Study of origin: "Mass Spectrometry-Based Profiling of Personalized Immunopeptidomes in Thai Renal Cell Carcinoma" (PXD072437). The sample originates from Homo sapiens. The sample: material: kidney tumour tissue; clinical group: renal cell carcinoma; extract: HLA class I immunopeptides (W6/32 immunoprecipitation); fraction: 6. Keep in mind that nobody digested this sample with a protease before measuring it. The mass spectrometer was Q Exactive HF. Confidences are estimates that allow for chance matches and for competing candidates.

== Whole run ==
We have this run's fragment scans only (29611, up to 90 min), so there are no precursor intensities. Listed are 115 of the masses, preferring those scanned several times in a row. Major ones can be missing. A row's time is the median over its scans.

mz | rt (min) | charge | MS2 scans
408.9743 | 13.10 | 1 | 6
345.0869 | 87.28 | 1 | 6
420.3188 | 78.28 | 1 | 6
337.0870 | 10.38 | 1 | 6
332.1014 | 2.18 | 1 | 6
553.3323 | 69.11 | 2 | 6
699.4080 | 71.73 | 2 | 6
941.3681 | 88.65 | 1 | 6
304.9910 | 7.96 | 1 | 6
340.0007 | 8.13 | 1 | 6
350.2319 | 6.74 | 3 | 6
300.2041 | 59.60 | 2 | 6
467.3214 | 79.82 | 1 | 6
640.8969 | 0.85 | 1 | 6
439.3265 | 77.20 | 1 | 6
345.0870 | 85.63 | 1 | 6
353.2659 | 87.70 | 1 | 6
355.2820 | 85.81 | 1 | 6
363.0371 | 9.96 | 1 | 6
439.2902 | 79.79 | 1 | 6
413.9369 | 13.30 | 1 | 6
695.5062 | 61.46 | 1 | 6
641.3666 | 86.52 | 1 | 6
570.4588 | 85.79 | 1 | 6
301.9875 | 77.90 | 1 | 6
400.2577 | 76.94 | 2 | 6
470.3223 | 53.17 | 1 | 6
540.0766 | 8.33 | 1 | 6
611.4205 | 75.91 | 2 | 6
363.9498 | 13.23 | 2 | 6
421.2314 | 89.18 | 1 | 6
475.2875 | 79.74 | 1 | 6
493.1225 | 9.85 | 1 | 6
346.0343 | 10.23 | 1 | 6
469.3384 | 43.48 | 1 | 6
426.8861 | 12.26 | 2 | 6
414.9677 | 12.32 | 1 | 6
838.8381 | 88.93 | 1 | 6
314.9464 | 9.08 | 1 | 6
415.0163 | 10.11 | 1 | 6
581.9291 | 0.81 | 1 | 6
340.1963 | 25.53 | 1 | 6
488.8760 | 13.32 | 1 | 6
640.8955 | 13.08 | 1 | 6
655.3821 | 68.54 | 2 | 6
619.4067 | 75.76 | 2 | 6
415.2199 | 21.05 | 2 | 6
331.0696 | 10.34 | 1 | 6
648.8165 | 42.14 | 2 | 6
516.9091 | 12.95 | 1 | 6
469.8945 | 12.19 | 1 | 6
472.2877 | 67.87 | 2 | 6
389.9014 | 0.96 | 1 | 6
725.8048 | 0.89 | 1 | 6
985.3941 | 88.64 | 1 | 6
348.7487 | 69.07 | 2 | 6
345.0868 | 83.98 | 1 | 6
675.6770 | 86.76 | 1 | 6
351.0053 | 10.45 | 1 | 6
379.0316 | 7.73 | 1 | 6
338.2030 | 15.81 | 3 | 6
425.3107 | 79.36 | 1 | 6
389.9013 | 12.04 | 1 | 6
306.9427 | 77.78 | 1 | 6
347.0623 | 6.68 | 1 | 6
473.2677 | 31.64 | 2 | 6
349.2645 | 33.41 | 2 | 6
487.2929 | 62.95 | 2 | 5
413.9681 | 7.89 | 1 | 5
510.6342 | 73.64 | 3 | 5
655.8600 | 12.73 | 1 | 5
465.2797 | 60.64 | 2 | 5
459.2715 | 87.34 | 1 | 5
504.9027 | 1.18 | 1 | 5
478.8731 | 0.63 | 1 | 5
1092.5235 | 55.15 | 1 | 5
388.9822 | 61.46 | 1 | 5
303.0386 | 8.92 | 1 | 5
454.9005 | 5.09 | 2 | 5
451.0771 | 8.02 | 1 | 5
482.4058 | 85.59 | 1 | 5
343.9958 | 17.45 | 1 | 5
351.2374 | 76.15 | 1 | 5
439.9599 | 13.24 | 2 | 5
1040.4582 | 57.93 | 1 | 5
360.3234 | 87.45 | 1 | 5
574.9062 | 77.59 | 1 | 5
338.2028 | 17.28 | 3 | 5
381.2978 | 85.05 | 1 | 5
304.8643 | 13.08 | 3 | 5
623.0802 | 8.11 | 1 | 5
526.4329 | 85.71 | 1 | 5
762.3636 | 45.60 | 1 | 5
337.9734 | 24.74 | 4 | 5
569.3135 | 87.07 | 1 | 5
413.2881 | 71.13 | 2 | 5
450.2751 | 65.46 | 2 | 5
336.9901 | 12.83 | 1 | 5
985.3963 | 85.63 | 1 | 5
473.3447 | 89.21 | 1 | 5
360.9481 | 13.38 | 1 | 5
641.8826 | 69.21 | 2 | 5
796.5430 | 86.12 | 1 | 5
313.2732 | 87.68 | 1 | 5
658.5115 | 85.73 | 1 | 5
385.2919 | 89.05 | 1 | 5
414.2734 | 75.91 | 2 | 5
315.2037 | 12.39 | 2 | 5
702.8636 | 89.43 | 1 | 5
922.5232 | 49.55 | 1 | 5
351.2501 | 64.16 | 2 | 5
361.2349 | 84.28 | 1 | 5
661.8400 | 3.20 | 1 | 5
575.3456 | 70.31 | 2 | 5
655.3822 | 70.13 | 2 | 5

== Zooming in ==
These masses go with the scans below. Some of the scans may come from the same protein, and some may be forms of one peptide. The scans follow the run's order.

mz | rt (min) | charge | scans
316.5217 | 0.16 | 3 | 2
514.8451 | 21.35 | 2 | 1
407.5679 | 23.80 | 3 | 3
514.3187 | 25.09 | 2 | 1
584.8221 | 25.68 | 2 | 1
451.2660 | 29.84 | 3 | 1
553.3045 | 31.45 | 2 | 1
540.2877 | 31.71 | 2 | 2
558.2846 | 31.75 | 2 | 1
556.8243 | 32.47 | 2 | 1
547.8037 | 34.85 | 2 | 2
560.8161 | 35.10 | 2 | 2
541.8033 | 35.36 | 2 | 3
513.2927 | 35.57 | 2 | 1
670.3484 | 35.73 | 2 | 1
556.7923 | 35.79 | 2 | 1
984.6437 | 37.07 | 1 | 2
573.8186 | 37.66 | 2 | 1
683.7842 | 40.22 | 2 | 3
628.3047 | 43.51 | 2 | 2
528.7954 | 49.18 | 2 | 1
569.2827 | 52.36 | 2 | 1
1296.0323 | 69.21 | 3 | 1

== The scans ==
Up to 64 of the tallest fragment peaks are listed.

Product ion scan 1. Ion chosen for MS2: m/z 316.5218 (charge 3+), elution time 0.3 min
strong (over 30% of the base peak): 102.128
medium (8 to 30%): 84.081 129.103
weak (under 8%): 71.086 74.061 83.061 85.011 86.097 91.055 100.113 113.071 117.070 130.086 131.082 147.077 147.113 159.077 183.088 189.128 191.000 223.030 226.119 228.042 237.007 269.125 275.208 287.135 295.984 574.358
Fragment matches: 74.061 y1^2, 84.081 Imm-K-NH3, 86.097 Imm-L/I, 129.103 y1-H2O, 130.086 y1-NH3, 131.082 a2, 147.113 y1, 159.077 b2, 275.208 y2, 574.358 y5
Top hit: ASSKDAIKK
Match probability: 0.55
Could also be: SASKGLEKK 0.35
Protein: Cofilin-1 (CFL1, P23528) (or a close relative), if the peptide is right

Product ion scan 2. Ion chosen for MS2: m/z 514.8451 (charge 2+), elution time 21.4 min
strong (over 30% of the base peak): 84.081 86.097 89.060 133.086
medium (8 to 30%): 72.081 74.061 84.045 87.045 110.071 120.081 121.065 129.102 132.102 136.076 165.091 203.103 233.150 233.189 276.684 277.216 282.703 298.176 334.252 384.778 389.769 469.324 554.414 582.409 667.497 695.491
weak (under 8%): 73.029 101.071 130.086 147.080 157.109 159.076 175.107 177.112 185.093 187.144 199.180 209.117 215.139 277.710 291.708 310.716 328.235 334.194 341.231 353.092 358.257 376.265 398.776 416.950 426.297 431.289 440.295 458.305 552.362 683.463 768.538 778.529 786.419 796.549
Fragment matches: 74.061 Imm-T, 84.081 Imm-K-NH3, 86.097 Imm-L/I, 132.102 y1, 215.139 y2-H2O, 233.150 y2, 282.703 b5-H2O^2, 291.708 b5^2, 334.194 y3, 341.231 b3, 389.769 b7-H2O^2, 398.776 b7^2, 440.295 b8-H2O^2, 469.324 b4, 554.414 a5, 582.409 b5, 667.497 a6, 695.491 b6, 778.529 b7-H2O, 796.549 b7
Top hit: RALKLLTTL
Match probability: 0.99
Protein: Prolyl 3-hydroxylase 1 (P3H1, Q32P28)

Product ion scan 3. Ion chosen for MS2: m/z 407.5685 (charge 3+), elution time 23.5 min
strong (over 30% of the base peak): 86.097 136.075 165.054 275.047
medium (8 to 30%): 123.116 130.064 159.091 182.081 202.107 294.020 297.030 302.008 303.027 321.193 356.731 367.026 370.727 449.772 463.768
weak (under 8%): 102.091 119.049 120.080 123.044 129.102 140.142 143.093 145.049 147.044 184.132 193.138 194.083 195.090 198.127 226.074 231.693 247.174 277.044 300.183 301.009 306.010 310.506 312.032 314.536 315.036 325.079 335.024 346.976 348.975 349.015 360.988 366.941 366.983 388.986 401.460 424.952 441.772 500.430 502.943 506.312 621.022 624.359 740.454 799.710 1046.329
Fragment matches: 86.097 Imm-L/I, 136.075 Imm-Y, 159.091 Imm-W, 182.081 y1, 321.193 b5^2, 370.727 b6^2, 463.768 b7^2, 624.359 b5-NH3, 740.454 b6
Top hit: RSRIQVWLY
Match probability: 0.99
Protein: Small nuclear ribonucleoprotein E (SNRPE, P62304)

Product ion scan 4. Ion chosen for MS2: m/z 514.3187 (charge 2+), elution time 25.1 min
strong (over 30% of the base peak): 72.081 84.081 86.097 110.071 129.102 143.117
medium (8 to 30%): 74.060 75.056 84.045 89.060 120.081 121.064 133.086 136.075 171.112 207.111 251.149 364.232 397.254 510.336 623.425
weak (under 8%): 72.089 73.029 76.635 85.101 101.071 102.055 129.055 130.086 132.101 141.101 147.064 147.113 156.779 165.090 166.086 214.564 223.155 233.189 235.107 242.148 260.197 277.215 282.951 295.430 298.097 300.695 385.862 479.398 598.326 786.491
Fragment matches: 84.081 Imm-K-NH3, 86.097 Imm-L/I, 110.071 Imm-H, 129.102 y1-H2O, 130.086 y1-NH3, 136.075 Imm-Y, 143.117 a2, 147.113 y1, 171.112 b2, 207.111 internal-AY-CO, 223.155 internal-LH-CO, 235.107 internal-AY, 242.148 b3, 251.149 internal-LH, 260.197 y2, 364.232 internal-ILH, 397.254 y3, 510.336 y4, 623.425 y5, 786.491 y6
Top hit: GIAYILHLK
Match probability: 0.99
Protein: Low-density lipoprotein receptor-related protein 2 (LRP2, P98164)

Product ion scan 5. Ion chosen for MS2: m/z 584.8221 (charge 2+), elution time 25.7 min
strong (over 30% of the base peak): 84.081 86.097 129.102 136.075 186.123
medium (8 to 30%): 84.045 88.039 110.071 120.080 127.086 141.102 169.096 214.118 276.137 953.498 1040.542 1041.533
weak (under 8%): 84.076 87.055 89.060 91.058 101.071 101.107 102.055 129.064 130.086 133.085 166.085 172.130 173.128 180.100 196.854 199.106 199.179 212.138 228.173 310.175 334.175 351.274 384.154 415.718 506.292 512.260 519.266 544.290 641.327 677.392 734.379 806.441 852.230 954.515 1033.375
Fragment matches: 84.045 Imm-E-H2O, 84.081 Imm-K-NH3, 86.097 Imm-L/I, 101.107 a1, 102.055 Imm-E, 120.080 Imm-F, 166.085 y1, 199.106 b2-NH3, 512.260 y8-NH3^2, 677.392 y5, 806.441 y6, 953.498 y7, 1040.542 y8
Top hit: KSFEERLIF
Match probability: 0.99
Protein: Anoctamin-1 (ANO1, Q5XXA6)

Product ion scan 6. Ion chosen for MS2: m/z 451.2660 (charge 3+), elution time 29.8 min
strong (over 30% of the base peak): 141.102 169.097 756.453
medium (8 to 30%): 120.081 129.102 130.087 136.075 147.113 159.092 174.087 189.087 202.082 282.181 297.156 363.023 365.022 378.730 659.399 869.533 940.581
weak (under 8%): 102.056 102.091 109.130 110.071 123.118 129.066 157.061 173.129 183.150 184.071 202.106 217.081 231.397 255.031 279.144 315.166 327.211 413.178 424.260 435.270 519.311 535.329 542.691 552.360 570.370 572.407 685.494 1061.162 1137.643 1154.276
Fragment matches: 159.092 Imm-W, 174.087 a2, 184.071 b2-H2O, 202.082 b2, 282.181 internal-LPA, 297.156 b3-H2O, 315.166 b3, 327.211 internal-GIR, 378.730 y6^2, 435.270 y7^2, 519.311 y9^2, 552.360 internal-PGIRK, 659.399 y5, 756.453 y6, 869.533 y7, 940.581 y8
Top hit: NSLPALPGIRKW
Match probability: 0.99
Protein: RANBP2-like and GRIP domain-containing protein 1 (RGPD1, P0DJD0) (or a close relative)

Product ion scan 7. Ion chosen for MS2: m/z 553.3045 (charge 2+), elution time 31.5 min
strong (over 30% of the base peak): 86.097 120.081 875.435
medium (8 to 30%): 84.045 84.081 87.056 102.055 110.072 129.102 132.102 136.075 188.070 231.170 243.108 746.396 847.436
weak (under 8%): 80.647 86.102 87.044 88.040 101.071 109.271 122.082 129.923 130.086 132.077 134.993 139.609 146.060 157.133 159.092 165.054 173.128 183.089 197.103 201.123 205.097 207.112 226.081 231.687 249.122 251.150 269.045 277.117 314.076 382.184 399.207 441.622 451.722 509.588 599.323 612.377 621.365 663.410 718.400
Fragment matches: 84.045 Imm-E-H2O, 86.097 Imm-L/I, 87.056 a1, 101.071 Imm-Q, 102.055 Imm-E, 120.081 Imm-F, 132.102 y1, 173.128 internal-IS-CO, 201.123 internal-IS, 226.081 b2-NH3, 231.170 y2, 243.108 b2, 249.122 internal-FE-CO, 277.117 internal-FE, 382.184 b3-NH3, 399.207 b3, 599.323 b5, 718.400 a6, 746.396 b6, 847.436 a7, 875.435 b7
Top hit: NQRISFEVL
Match probability: 0.99
Protein: 2'-5'-oligoadenylate synthase 2 (OAS2, P29728)

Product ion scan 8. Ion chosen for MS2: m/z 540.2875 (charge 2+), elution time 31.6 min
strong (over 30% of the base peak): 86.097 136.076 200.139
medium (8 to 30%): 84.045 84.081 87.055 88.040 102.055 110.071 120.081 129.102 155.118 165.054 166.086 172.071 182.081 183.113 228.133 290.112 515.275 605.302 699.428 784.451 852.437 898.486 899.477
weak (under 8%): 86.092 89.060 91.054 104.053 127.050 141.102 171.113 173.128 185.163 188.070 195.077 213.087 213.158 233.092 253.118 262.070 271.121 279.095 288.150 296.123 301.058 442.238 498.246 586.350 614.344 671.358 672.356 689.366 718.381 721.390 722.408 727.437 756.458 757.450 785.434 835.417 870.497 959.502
Fragment matches: 86.097 Imm-L/I, 87.055 a1, 104.053 Imm-M, 136.076 Imm-Y, 171.113 internal-LG, 172.071 internal-GN, 182.081 y1, 185.163 internal-VL-CO, 200.139 a2, 213.158 internal-VL, 228.133 b2, 279.095 y2-NH3, 288.150 internal-MR, 296.123 y2, 498.246 b4-NH3, 515.275 b4, 586.350 a5, 614.344 b5, 699.428 a6, 721.390 y6, 727.437 b6, 756.458 a7, 784.451 b7, 835.417 y7-NH3, 852.437 y7, 870.497 a8, 898.486 b8
Top hit: NLMRVLGNY
Match probability: 0.99
Protein: Guanine nucleotide-binding protein-like 3-like protein (GNL3L, Q9NVN8)

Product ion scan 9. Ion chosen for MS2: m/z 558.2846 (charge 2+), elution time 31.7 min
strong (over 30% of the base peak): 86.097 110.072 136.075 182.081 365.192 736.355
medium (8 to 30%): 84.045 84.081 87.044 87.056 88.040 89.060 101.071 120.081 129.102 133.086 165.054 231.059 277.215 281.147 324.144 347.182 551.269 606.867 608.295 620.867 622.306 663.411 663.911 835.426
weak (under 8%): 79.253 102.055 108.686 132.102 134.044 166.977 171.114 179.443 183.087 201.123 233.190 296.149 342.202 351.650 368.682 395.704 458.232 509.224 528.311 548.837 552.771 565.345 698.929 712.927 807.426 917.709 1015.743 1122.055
Fragment matches: 86.097 Imm-L/I, 87.056 a1, 110.072 Imm-H, 136.075 Imm-Y, 182.081 y1, 281.147 y2, 296.149 internal-HW-CO, 324.144 internal-HW, 347.182 b3-H2O, 365.192 b3, 368.682 b6^2, 509.224 internal-HWAN, 551.269 b4, 622.306 b5, 736.355 b6, 807.426 a7, 835.426 b7
Top hit: NLHWANVVY
Match probability: 0.99
Protein: Serum paraoxonase/arylesterase 2 (PON2, Q15165)

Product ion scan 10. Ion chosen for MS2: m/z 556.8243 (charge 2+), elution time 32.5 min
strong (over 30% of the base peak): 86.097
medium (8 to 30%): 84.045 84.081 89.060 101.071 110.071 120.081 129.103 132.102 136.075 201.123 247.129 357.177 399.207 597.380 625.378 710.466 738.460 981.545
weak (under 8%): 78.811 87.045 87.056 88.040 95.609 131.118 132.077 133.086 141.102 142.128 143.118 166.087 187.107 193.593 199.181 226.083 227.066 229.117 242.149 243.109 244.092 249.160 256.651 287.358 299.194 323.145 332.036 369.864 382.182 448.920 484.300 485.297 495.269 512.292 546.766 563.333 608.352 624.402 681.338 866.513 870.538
Fragment matches: 84.045 Imm-Q-NH3, 86.097 Imm-L/I, 87.056 a1, 88.040 Imm-D, 101.071 Imm-Q, 132.102 y1, 226.083 b2-NH3, 229.117 y2-H2O, 242.149 internal-LQ, 243.109 b2, 244.092 internal-QD, 247.129 y2, 256.651 b4^2, 357.177 y3-H2O, 382.182 b3-NH3, 399.207 b3, 484.300 a4, 495.269 b4-NH3, 512.292 b4, 597.380 a5, 608.352 b5-NH3, 625.378 b5, 710.466 a6, 738.460 b6, 866.513 b7, 870.538 y7, 981.545 b8
Top hit: NQRLLLQDL
Match probability: 0.99
Protein: KICSTOR complex protein SZT2 (SZT2, Q5T011)

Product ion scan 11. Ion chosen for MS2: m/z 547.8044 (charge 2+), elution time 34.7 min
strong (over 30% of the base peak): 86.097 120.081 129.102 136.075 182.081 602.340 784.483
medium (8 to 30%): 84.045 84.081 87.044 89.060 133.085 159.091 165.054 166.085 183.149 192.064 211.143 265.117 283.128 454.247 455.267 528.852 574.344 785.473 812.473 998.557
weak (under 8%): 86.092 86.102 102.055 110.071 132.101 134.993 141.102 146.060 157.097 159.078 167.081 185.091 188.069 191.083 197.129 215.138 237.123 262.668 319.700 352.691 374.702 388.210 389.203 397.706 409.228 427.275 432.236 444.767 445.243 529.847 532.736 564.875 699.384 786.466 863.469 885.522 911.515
Fragment matches: 84.045 Imm-Q-NH3, 86.097 Imm-L/I, 120.081 Imm-F, 136.075 Imm-Y, 182.081 y1, 265.117 y2-H2O, 283.128 y2, 427.275 a4, 455.267 b4, 574.344 a5, 602.340 b5, 699.384 b6, 784.483 a7, 812.473 b7
Top hit: RQGIFPITY
Match probability: 0.99
Protein: Sorbin and SH3 domain-containing protein 1 (SORBS1, Q9BX66)

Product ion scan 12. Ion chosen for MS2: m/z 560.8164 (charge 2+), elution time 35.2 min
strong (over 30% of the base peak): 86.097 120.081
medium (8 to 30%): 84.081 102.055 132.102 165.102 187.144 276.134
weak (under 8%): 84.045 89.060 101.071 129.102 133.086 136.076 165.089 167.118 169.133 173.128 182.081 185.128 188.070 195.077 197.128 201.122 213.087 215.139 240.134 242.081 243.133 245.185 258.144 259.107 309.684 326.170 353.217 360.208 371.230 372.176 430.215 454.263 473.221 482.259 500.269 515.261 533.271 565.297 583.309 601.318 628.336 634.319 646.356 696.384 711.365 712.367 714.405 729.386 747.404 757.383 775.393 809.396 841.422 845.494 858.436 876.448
Fragment matches: 84.045 Imm-E-H2O, 84.081 Imm-K-NH3, 86.097 Imm-L/I, 101.071 Imm-Q, 102.055 Imm-E, 120.081 Imm-F, 132.102 y1, 187.144 internal-TL-CO, 197.128 internal-TL-H2O, 215.139 internal-TL, 240.134 internal-KE-H2O, 243.133 internal-EL, 245.185 y2, 258.144 internal-KE, 259.107 b2-NH3, 276.134 b2, 353.217 internal-KEL-H2O, 371.230 internal-KEL, 372.176 internal-ELE, 430.215 b7-NH3^2, 473.221 internal-ELET, 500.269 internal-KELE, 515.261 b4-H2O, 533.271 b4, 646.356 b5, 747.404 a6, 757.383 b6-H2O, 775.393 b6, 845.494 y7, 858.436 b7-H2O, 876.448 b7
Top hit: FQKELETLL
Match probability: 0.99
Protein: Guanylate-binding protein 5 (GBP5, Q96PP8)

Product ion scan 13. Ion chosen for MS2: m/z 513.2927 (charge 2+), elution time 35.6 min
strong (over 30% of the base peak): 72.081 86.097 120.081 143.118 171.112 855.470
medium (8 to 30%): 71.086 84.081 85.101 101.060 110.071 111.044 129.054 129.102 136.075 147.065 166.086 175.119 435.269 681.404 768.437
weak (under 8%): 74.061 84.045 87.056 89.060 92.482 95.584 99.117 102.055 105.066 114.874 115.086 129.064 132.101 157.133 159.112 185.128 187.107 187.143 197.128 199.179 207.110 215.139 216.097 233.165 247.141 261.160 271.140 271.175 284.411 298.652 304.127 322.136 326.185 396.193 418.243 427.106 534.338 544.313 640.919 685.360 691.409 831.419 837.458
Fragment matches: 72.081 Imm-V, 86.097 Imm-L/I, 120.081 Imm-F, 143.118 a2, 159.112 internal-VS-CO, 171.112 b2, 175.119 y1, 187.107 internal-VS, 233.165 internal-FL-CO, 247.141 internal-FV, 261.160 internal-FL, 271.175 y2-NH3, 304.127 internal-SSF-H2O, 322.136 internal-SSF, 418.243 y3-NH3, 435.269 y3, 534.338 y4, 681.404 y5, 768.437 y6, 837.458 y7-H2O, 855.470 y7
Top hit: AVSSFVFLR
Match probability: 0.99
Protein: Ras GTPase-activating protein 2 (RASA2, Q15283)

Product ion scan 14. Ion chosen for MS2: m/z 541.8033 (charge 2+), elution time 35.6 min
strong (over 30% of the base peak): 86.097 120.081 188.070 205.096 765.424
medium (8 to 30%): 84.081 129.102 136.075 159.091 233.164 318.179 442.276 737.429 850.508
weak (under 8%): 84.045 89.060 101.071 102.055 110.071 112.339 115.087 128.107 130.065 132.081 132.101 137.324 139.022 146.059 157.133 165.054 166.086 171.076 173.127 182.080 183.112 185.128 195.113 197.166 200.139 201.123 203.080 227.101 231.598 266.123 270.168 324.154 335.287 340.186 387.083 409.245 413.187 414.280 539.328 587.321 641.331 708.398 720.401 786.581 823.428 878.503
Fragment matches: 84.045 Imm-E-H2O, 86.097 Imm-L/I, 102.055 Imm-E, 157.133 internal-LA-CO, 159.091 Imm-W, 185.128 internal-LA, 195.113 internal-PP, 205.096 y1, 227.101 internal-PE, 270.168 b5^2, 318.179 y2, 324.154 internal-PPE, 340.186 internal-PEL, 414.280 a4, 442.276 b4, 539.328 b5, 641.331 y5, 737.429 a7, 765.424 b7, 850.508 a8, 878.503 b8
Top hit: RTLAPPELW
Match probability: 0.95
Protein: Rho guanine nucleotide exchange factor 35 (ARHGEF35, A5YM69) (or a close relative)

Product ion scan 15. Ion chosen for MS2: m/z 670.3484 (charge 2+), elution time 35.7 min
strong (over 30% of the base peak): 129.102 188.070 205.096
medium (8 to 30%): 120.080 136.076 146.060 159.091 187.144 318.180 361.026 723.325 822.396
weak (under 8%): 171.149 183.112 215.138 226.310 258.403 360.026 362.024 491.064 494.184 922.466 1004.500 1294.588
Fragment matches: 136.076 Imm-Y, 159.091 Imm-W, 205.096 y1, 318.180 y2, 723.325 b6, 822.396 b7, 1004.500 b9-H2O
Top hit: KTYSNEVVTLW
Match probability: 0.90
Protein: Cyclin-dependent kinase 18 (CDK18, Q07002) (or a close relative)

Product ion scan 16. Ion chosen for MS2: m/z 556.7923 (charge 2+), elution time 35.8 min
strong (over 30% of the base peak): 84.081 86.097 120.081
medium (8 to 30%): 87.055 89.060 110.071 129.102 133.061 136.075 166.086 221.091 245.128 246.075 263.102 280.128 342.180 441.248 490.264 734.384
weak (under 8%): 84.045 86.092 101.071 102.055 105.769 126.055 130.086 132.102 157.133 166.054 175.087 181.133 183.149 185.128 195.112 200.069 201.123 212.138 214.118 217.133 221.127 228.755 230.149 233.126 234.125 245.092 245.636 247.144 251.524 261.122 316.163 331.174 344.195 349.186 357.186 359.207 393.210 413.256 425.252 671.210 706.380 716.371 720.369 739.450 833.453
Fragment matches: 84.081 Imm-K-NH3, 87.055 Imm-N, 120.081 Imm-F, 136.075 Imm-Y, 166.086 y1, 212.138 b2-H2O, 230.149 b2, 245.636 b4^2, 263.102 y2-NH3, 280.128 y2, 342.180 internal-PPF, 344.195 internal-PFV, 393.210 b3, 441.248 internal-PPFV, 490.264 b4, 716.371 b6-H2O, 720.369 y6, 734.384 b6, 833.453 b7
Top hit: KTYPPFVNF
Match probability: 0.99
Protein: Protein ECT2 (ECT2, Q9H8V3)

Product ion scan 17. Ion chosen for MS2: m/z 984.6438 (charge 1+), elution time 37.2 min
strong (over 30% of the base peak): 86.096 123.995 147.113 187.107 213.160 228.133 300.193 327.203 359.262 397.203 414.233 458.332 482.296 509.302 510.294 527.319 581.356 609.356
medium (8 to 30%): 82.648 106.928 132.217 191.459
Fragment matches: 86.096 Imm-L/I, 147.113 y1, 187.107 b2, 213.160 internal-VL, 228.133 internal-LN, 300.193 b3, 327.203 internal-VLN, 359.262 y3, 397.203 b4-NH3, 414.233 b4, 458.332 y4, 509.302 b5-H2O, 510.294 b5-NH3, 527.319 b5, 609.356 b6-NH3
Top hit: SVLNLVIVK
Match probability: 0.99
Protein: Small ribosomal subunit protein eS6 (RPS6, P62753)

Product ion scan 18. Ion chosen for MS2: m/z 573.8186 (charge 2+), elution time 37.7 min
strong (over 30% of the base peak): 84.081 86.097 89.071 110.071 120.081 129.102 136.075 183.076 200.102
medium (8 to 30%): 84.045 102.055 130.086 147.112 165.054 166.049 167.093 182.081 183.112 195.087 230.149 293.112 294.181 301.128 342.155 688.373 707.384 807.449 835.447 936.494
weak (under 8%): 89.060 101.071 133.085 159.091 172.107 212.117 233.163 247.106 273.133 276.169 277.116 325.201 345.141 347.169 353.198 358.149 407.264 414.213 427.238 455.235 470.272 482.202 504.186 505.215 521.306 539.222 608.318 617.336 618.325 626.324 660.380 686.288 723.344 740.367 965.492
Fragment matches: 84.045 a1, 84.081 Imm-K-NH3, 86.097 Imm-L/I, 101.071 Imm-Q, 120.081 Imm-F, 129.102 y1-H2O, 130.086 y1-NH3, 147.112 y1, 159.091 Imm-W, 183.112 a2, 212.117 b4-NH3^2, 276.169 y2-H2O, 294.181 y2, 407.264 y3, 414.213 internal-WNL, 521.306 y4, 608.318 b5-H2O, 626.324 b5, 707.384 y5, 723.344 b6-NH3, 740.367 b6, 835.447 b7-H2O
Top hit: (pyro)-QVTKWNLFK
Match probability: 0.99
Protein: Low-density lipoprotein receptor-related protein 2 (LRP2, P98164)

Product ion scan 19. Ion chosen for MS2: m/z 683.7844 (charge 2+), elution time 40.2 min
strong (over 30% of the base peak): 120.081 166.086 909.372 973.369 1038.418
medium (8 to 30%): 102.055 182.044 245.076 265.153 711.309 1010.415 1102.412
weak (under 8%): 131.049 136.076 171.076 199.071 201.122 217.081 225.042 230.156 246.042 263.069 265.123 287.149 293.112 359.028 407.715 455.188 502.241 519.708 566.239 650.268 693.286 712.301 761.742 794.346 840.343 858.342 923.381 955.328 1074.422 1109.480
Fragment matches: 102.055 Imm-E, 120.081 Imm-F, 136.076 Imm-Y, 166.086 y1, 199.071 b2-CH4SO, 217.081 internal-ED-CO, 245.076 internal-ED, 263.069 b2, 265.153 y2, 293.112 internal-YE, 502.241 b4-CH4SO, 566.239 b4, 794.346 b6-CH4SO, 858.342 b6, 909.372 b7-CH4SO, 973.369 b7, 1038.418 b8-CH4SO, 1074.422 a8, 1102.412 b8
Top hit: DM(ox)FRYEDEVF
Match probability: 0.99
Protein: Ras GTPase-activating protein-binding protein 2 (G3BP2, Q9UN86)

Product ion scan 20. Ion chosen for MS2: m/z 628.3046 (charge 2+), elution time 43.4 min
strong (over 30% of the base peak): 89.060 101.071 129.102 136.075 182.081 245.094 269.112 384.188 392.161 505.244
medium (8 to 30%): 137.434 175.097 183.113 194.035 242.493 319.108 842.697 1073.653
Fragment matches: 101.071 Imm-Q, 136.075 Imm-Y, 182.081 y1, 245.094 b2, 269.112 y2, 384.188 internal-PSAQ, 392.161 b3, 505.244 b4
Top hit: PM(ox)FLPSAQVSY
Match probability: 0.98
Protein: RING finger protein 214 (RNF214, Q8ND24)

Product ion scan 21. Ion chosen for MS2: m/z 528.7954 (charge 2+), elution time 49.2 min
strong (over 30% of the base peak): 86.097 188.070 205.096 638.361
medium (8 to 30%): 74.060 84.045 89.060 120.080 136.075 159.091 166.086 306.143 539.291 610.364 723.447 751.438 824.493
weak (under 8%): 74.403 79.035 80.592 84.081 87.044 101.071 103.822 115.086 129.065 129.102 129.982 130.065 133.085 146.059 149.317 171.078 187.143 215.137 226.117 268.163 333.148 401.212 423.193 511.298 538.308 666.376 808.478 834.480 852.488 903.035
Fragment matches: 74.060 Imm-T, 84.045 a1, 86.097 Imm-L/I, 101.071 Imm-Q, 159.091 Imm-W, 187.143 internal-LT-CO, 205.096 y1, 215.137 internal-LT, 306.143 y2, 401.212 y3-H2O, 423.193 b4-NH3, 511.298 a5, 539.291 b5, 610.364 a6, 638.361 b6, 723.447 a7, 751.438 b7, 824.493 a8, 834.480 b8-H2O, 852.488 b8
Top hit: (pyro)-QARTVVLTW
Match probability: 0.99
Protein: Fibronectin type-III domain-containing protein 3A (FNDC3A, Q9Y2H6)

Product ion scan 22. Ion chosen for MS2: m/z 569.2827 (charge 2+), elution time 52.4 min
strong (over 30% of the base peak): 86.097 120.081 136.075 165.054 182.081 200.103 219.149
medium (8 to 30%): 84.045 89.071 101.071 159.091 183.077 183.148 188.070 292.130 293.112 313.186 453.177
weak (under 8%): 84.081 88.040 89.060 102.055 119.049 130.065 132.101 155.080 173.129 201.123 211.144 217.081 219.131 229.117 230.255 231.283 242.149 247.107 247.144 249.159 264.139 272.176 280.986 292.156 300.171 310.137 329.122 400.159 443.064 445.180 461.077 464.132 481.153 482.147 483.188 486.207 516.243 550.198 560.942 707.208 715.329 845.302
Fragment matches: 84.045 Imm-Q-NH3, 86.097 Imm-L/I, 88.040 Imm-D, 101.071 Imm-Q, 136.075 Imm-Y, 159.091 Imm-W, 182.081 y1, 183.077 b2-NH3, 200.103 b2, 292.130 y2-H2O, 293.112 y2-NH3, 310.137 y2, 313.186 b3, 516.243 internal-LWTD
Top hit: AQLWTDLQY
Match probability: 0.99
Protein: E3 ubiquitin-protein ligase RNF213 (RNF213, Q63HN8)

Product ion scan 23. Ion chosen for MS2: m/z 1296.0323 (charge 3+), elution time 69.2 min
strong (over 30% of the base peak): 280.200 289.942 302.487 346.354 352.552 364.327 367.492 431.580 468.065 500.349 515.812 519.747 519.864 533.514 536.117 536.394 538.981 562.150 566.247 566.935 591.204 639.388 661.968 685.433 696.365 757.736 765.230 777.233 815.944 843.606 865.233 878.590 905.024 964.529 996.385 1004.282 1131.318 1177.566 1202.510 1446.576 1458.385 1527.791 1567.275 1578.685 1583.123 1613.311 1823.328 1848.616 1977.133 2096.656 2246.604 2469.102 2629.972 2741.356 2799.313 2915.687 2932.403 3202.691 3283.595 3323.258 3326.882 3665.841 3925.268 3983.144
Fragment matches: -
Top hit: no peptide assigned

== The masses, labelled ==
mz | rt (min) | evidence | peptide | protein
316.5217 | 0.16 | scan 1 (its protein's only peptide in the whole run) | ASSKDAIKK (uncertain) | CFL1 (or a close relative), if the peptide is right (rests on one peptide)
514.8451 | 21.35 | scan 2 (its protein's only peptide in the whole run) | RALKLLTTL | P3H1 (rests on one peptide)
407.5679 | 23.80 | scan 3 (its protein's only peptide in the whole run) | RSRIQVWLY | SNRPE (rests on one peptide)
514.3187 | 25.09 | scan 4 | GIAYILHLK | LRP2
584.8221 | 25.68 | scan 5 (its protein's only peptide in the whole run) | KSFEERLIF | ANO1 (rests on one peptide)
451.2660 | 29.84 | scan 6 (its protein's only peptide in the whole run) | NSLPALPGIRKW | RGPD1 (or a close relative) (rests on one peptide)
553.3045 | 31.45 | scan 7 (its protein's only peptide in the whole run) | NQRISFEVL | OAS2 (rests on one peptide)
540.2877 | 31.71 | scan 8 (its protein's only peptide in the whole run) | NLMRVLGNY | GNL3L (rests on one peptide)
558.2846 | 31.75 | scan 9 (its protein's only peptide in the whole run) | NLHWANVVY | PON2 (rests on one peptide)
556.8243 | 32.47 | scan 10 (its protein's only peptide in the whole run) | NQRLLLQDL | SZT2 (rests on one peptide)
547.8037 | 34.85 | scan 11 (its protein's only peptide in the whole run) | RQGIFPITY | SORBS1 (rests on one peptide)
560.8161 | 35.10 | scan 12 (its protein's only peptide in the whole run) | FQKELETLL | GBP5 (rests on one peptide)
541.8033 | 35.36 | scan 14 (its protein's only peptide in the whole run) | RTLAPPELW | ARHGEF35 (or a close relative) (rests on one peptide)
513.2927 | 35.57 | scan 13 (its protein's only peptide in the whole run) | AVSSFVFLR | RASA2 (rests on one peptide)
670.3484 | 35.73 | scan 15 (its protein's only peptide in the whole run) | KTYSNEVVTLW | CDK18 (or a close relative) (rests on one peptide)
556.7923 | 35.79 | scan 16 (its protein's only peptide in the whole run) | KTYPPFVNF | ECT2 (rests on one peptide)
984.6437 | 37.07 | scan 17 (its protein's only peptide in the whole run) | SVLNLVIVK | RPS6 (rests on one peptide)
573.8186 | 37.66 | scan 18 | (pyro)-QVTKWNLFK | LRP2
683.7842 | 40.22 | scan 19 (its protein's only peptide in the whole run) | DM(ox)FRYEDEVF | G3BP2 (rests on one peptide)
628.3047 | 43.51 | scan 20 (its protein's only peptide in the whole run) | PM(ox)FLPSAQVSY | RNF214 (rests on one peptide)
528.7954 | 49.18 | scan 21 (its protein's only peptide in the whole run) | (pyro)-QARTVVLTW | FNDC3A (rests on one peptide)
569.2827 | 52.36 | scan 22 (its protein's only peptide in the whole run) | AQLWTDLQY | RNF213 (rests on one peptide)
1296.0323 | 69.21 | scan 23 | unknown | -

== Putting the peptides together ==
- Scans 4 and 18: 2 peptides of Low-density lipoprotein receptor-related protein 2 (LRP2, P98164). These scans cover residues 953-961 and 4576-4584 of its 4655 residues.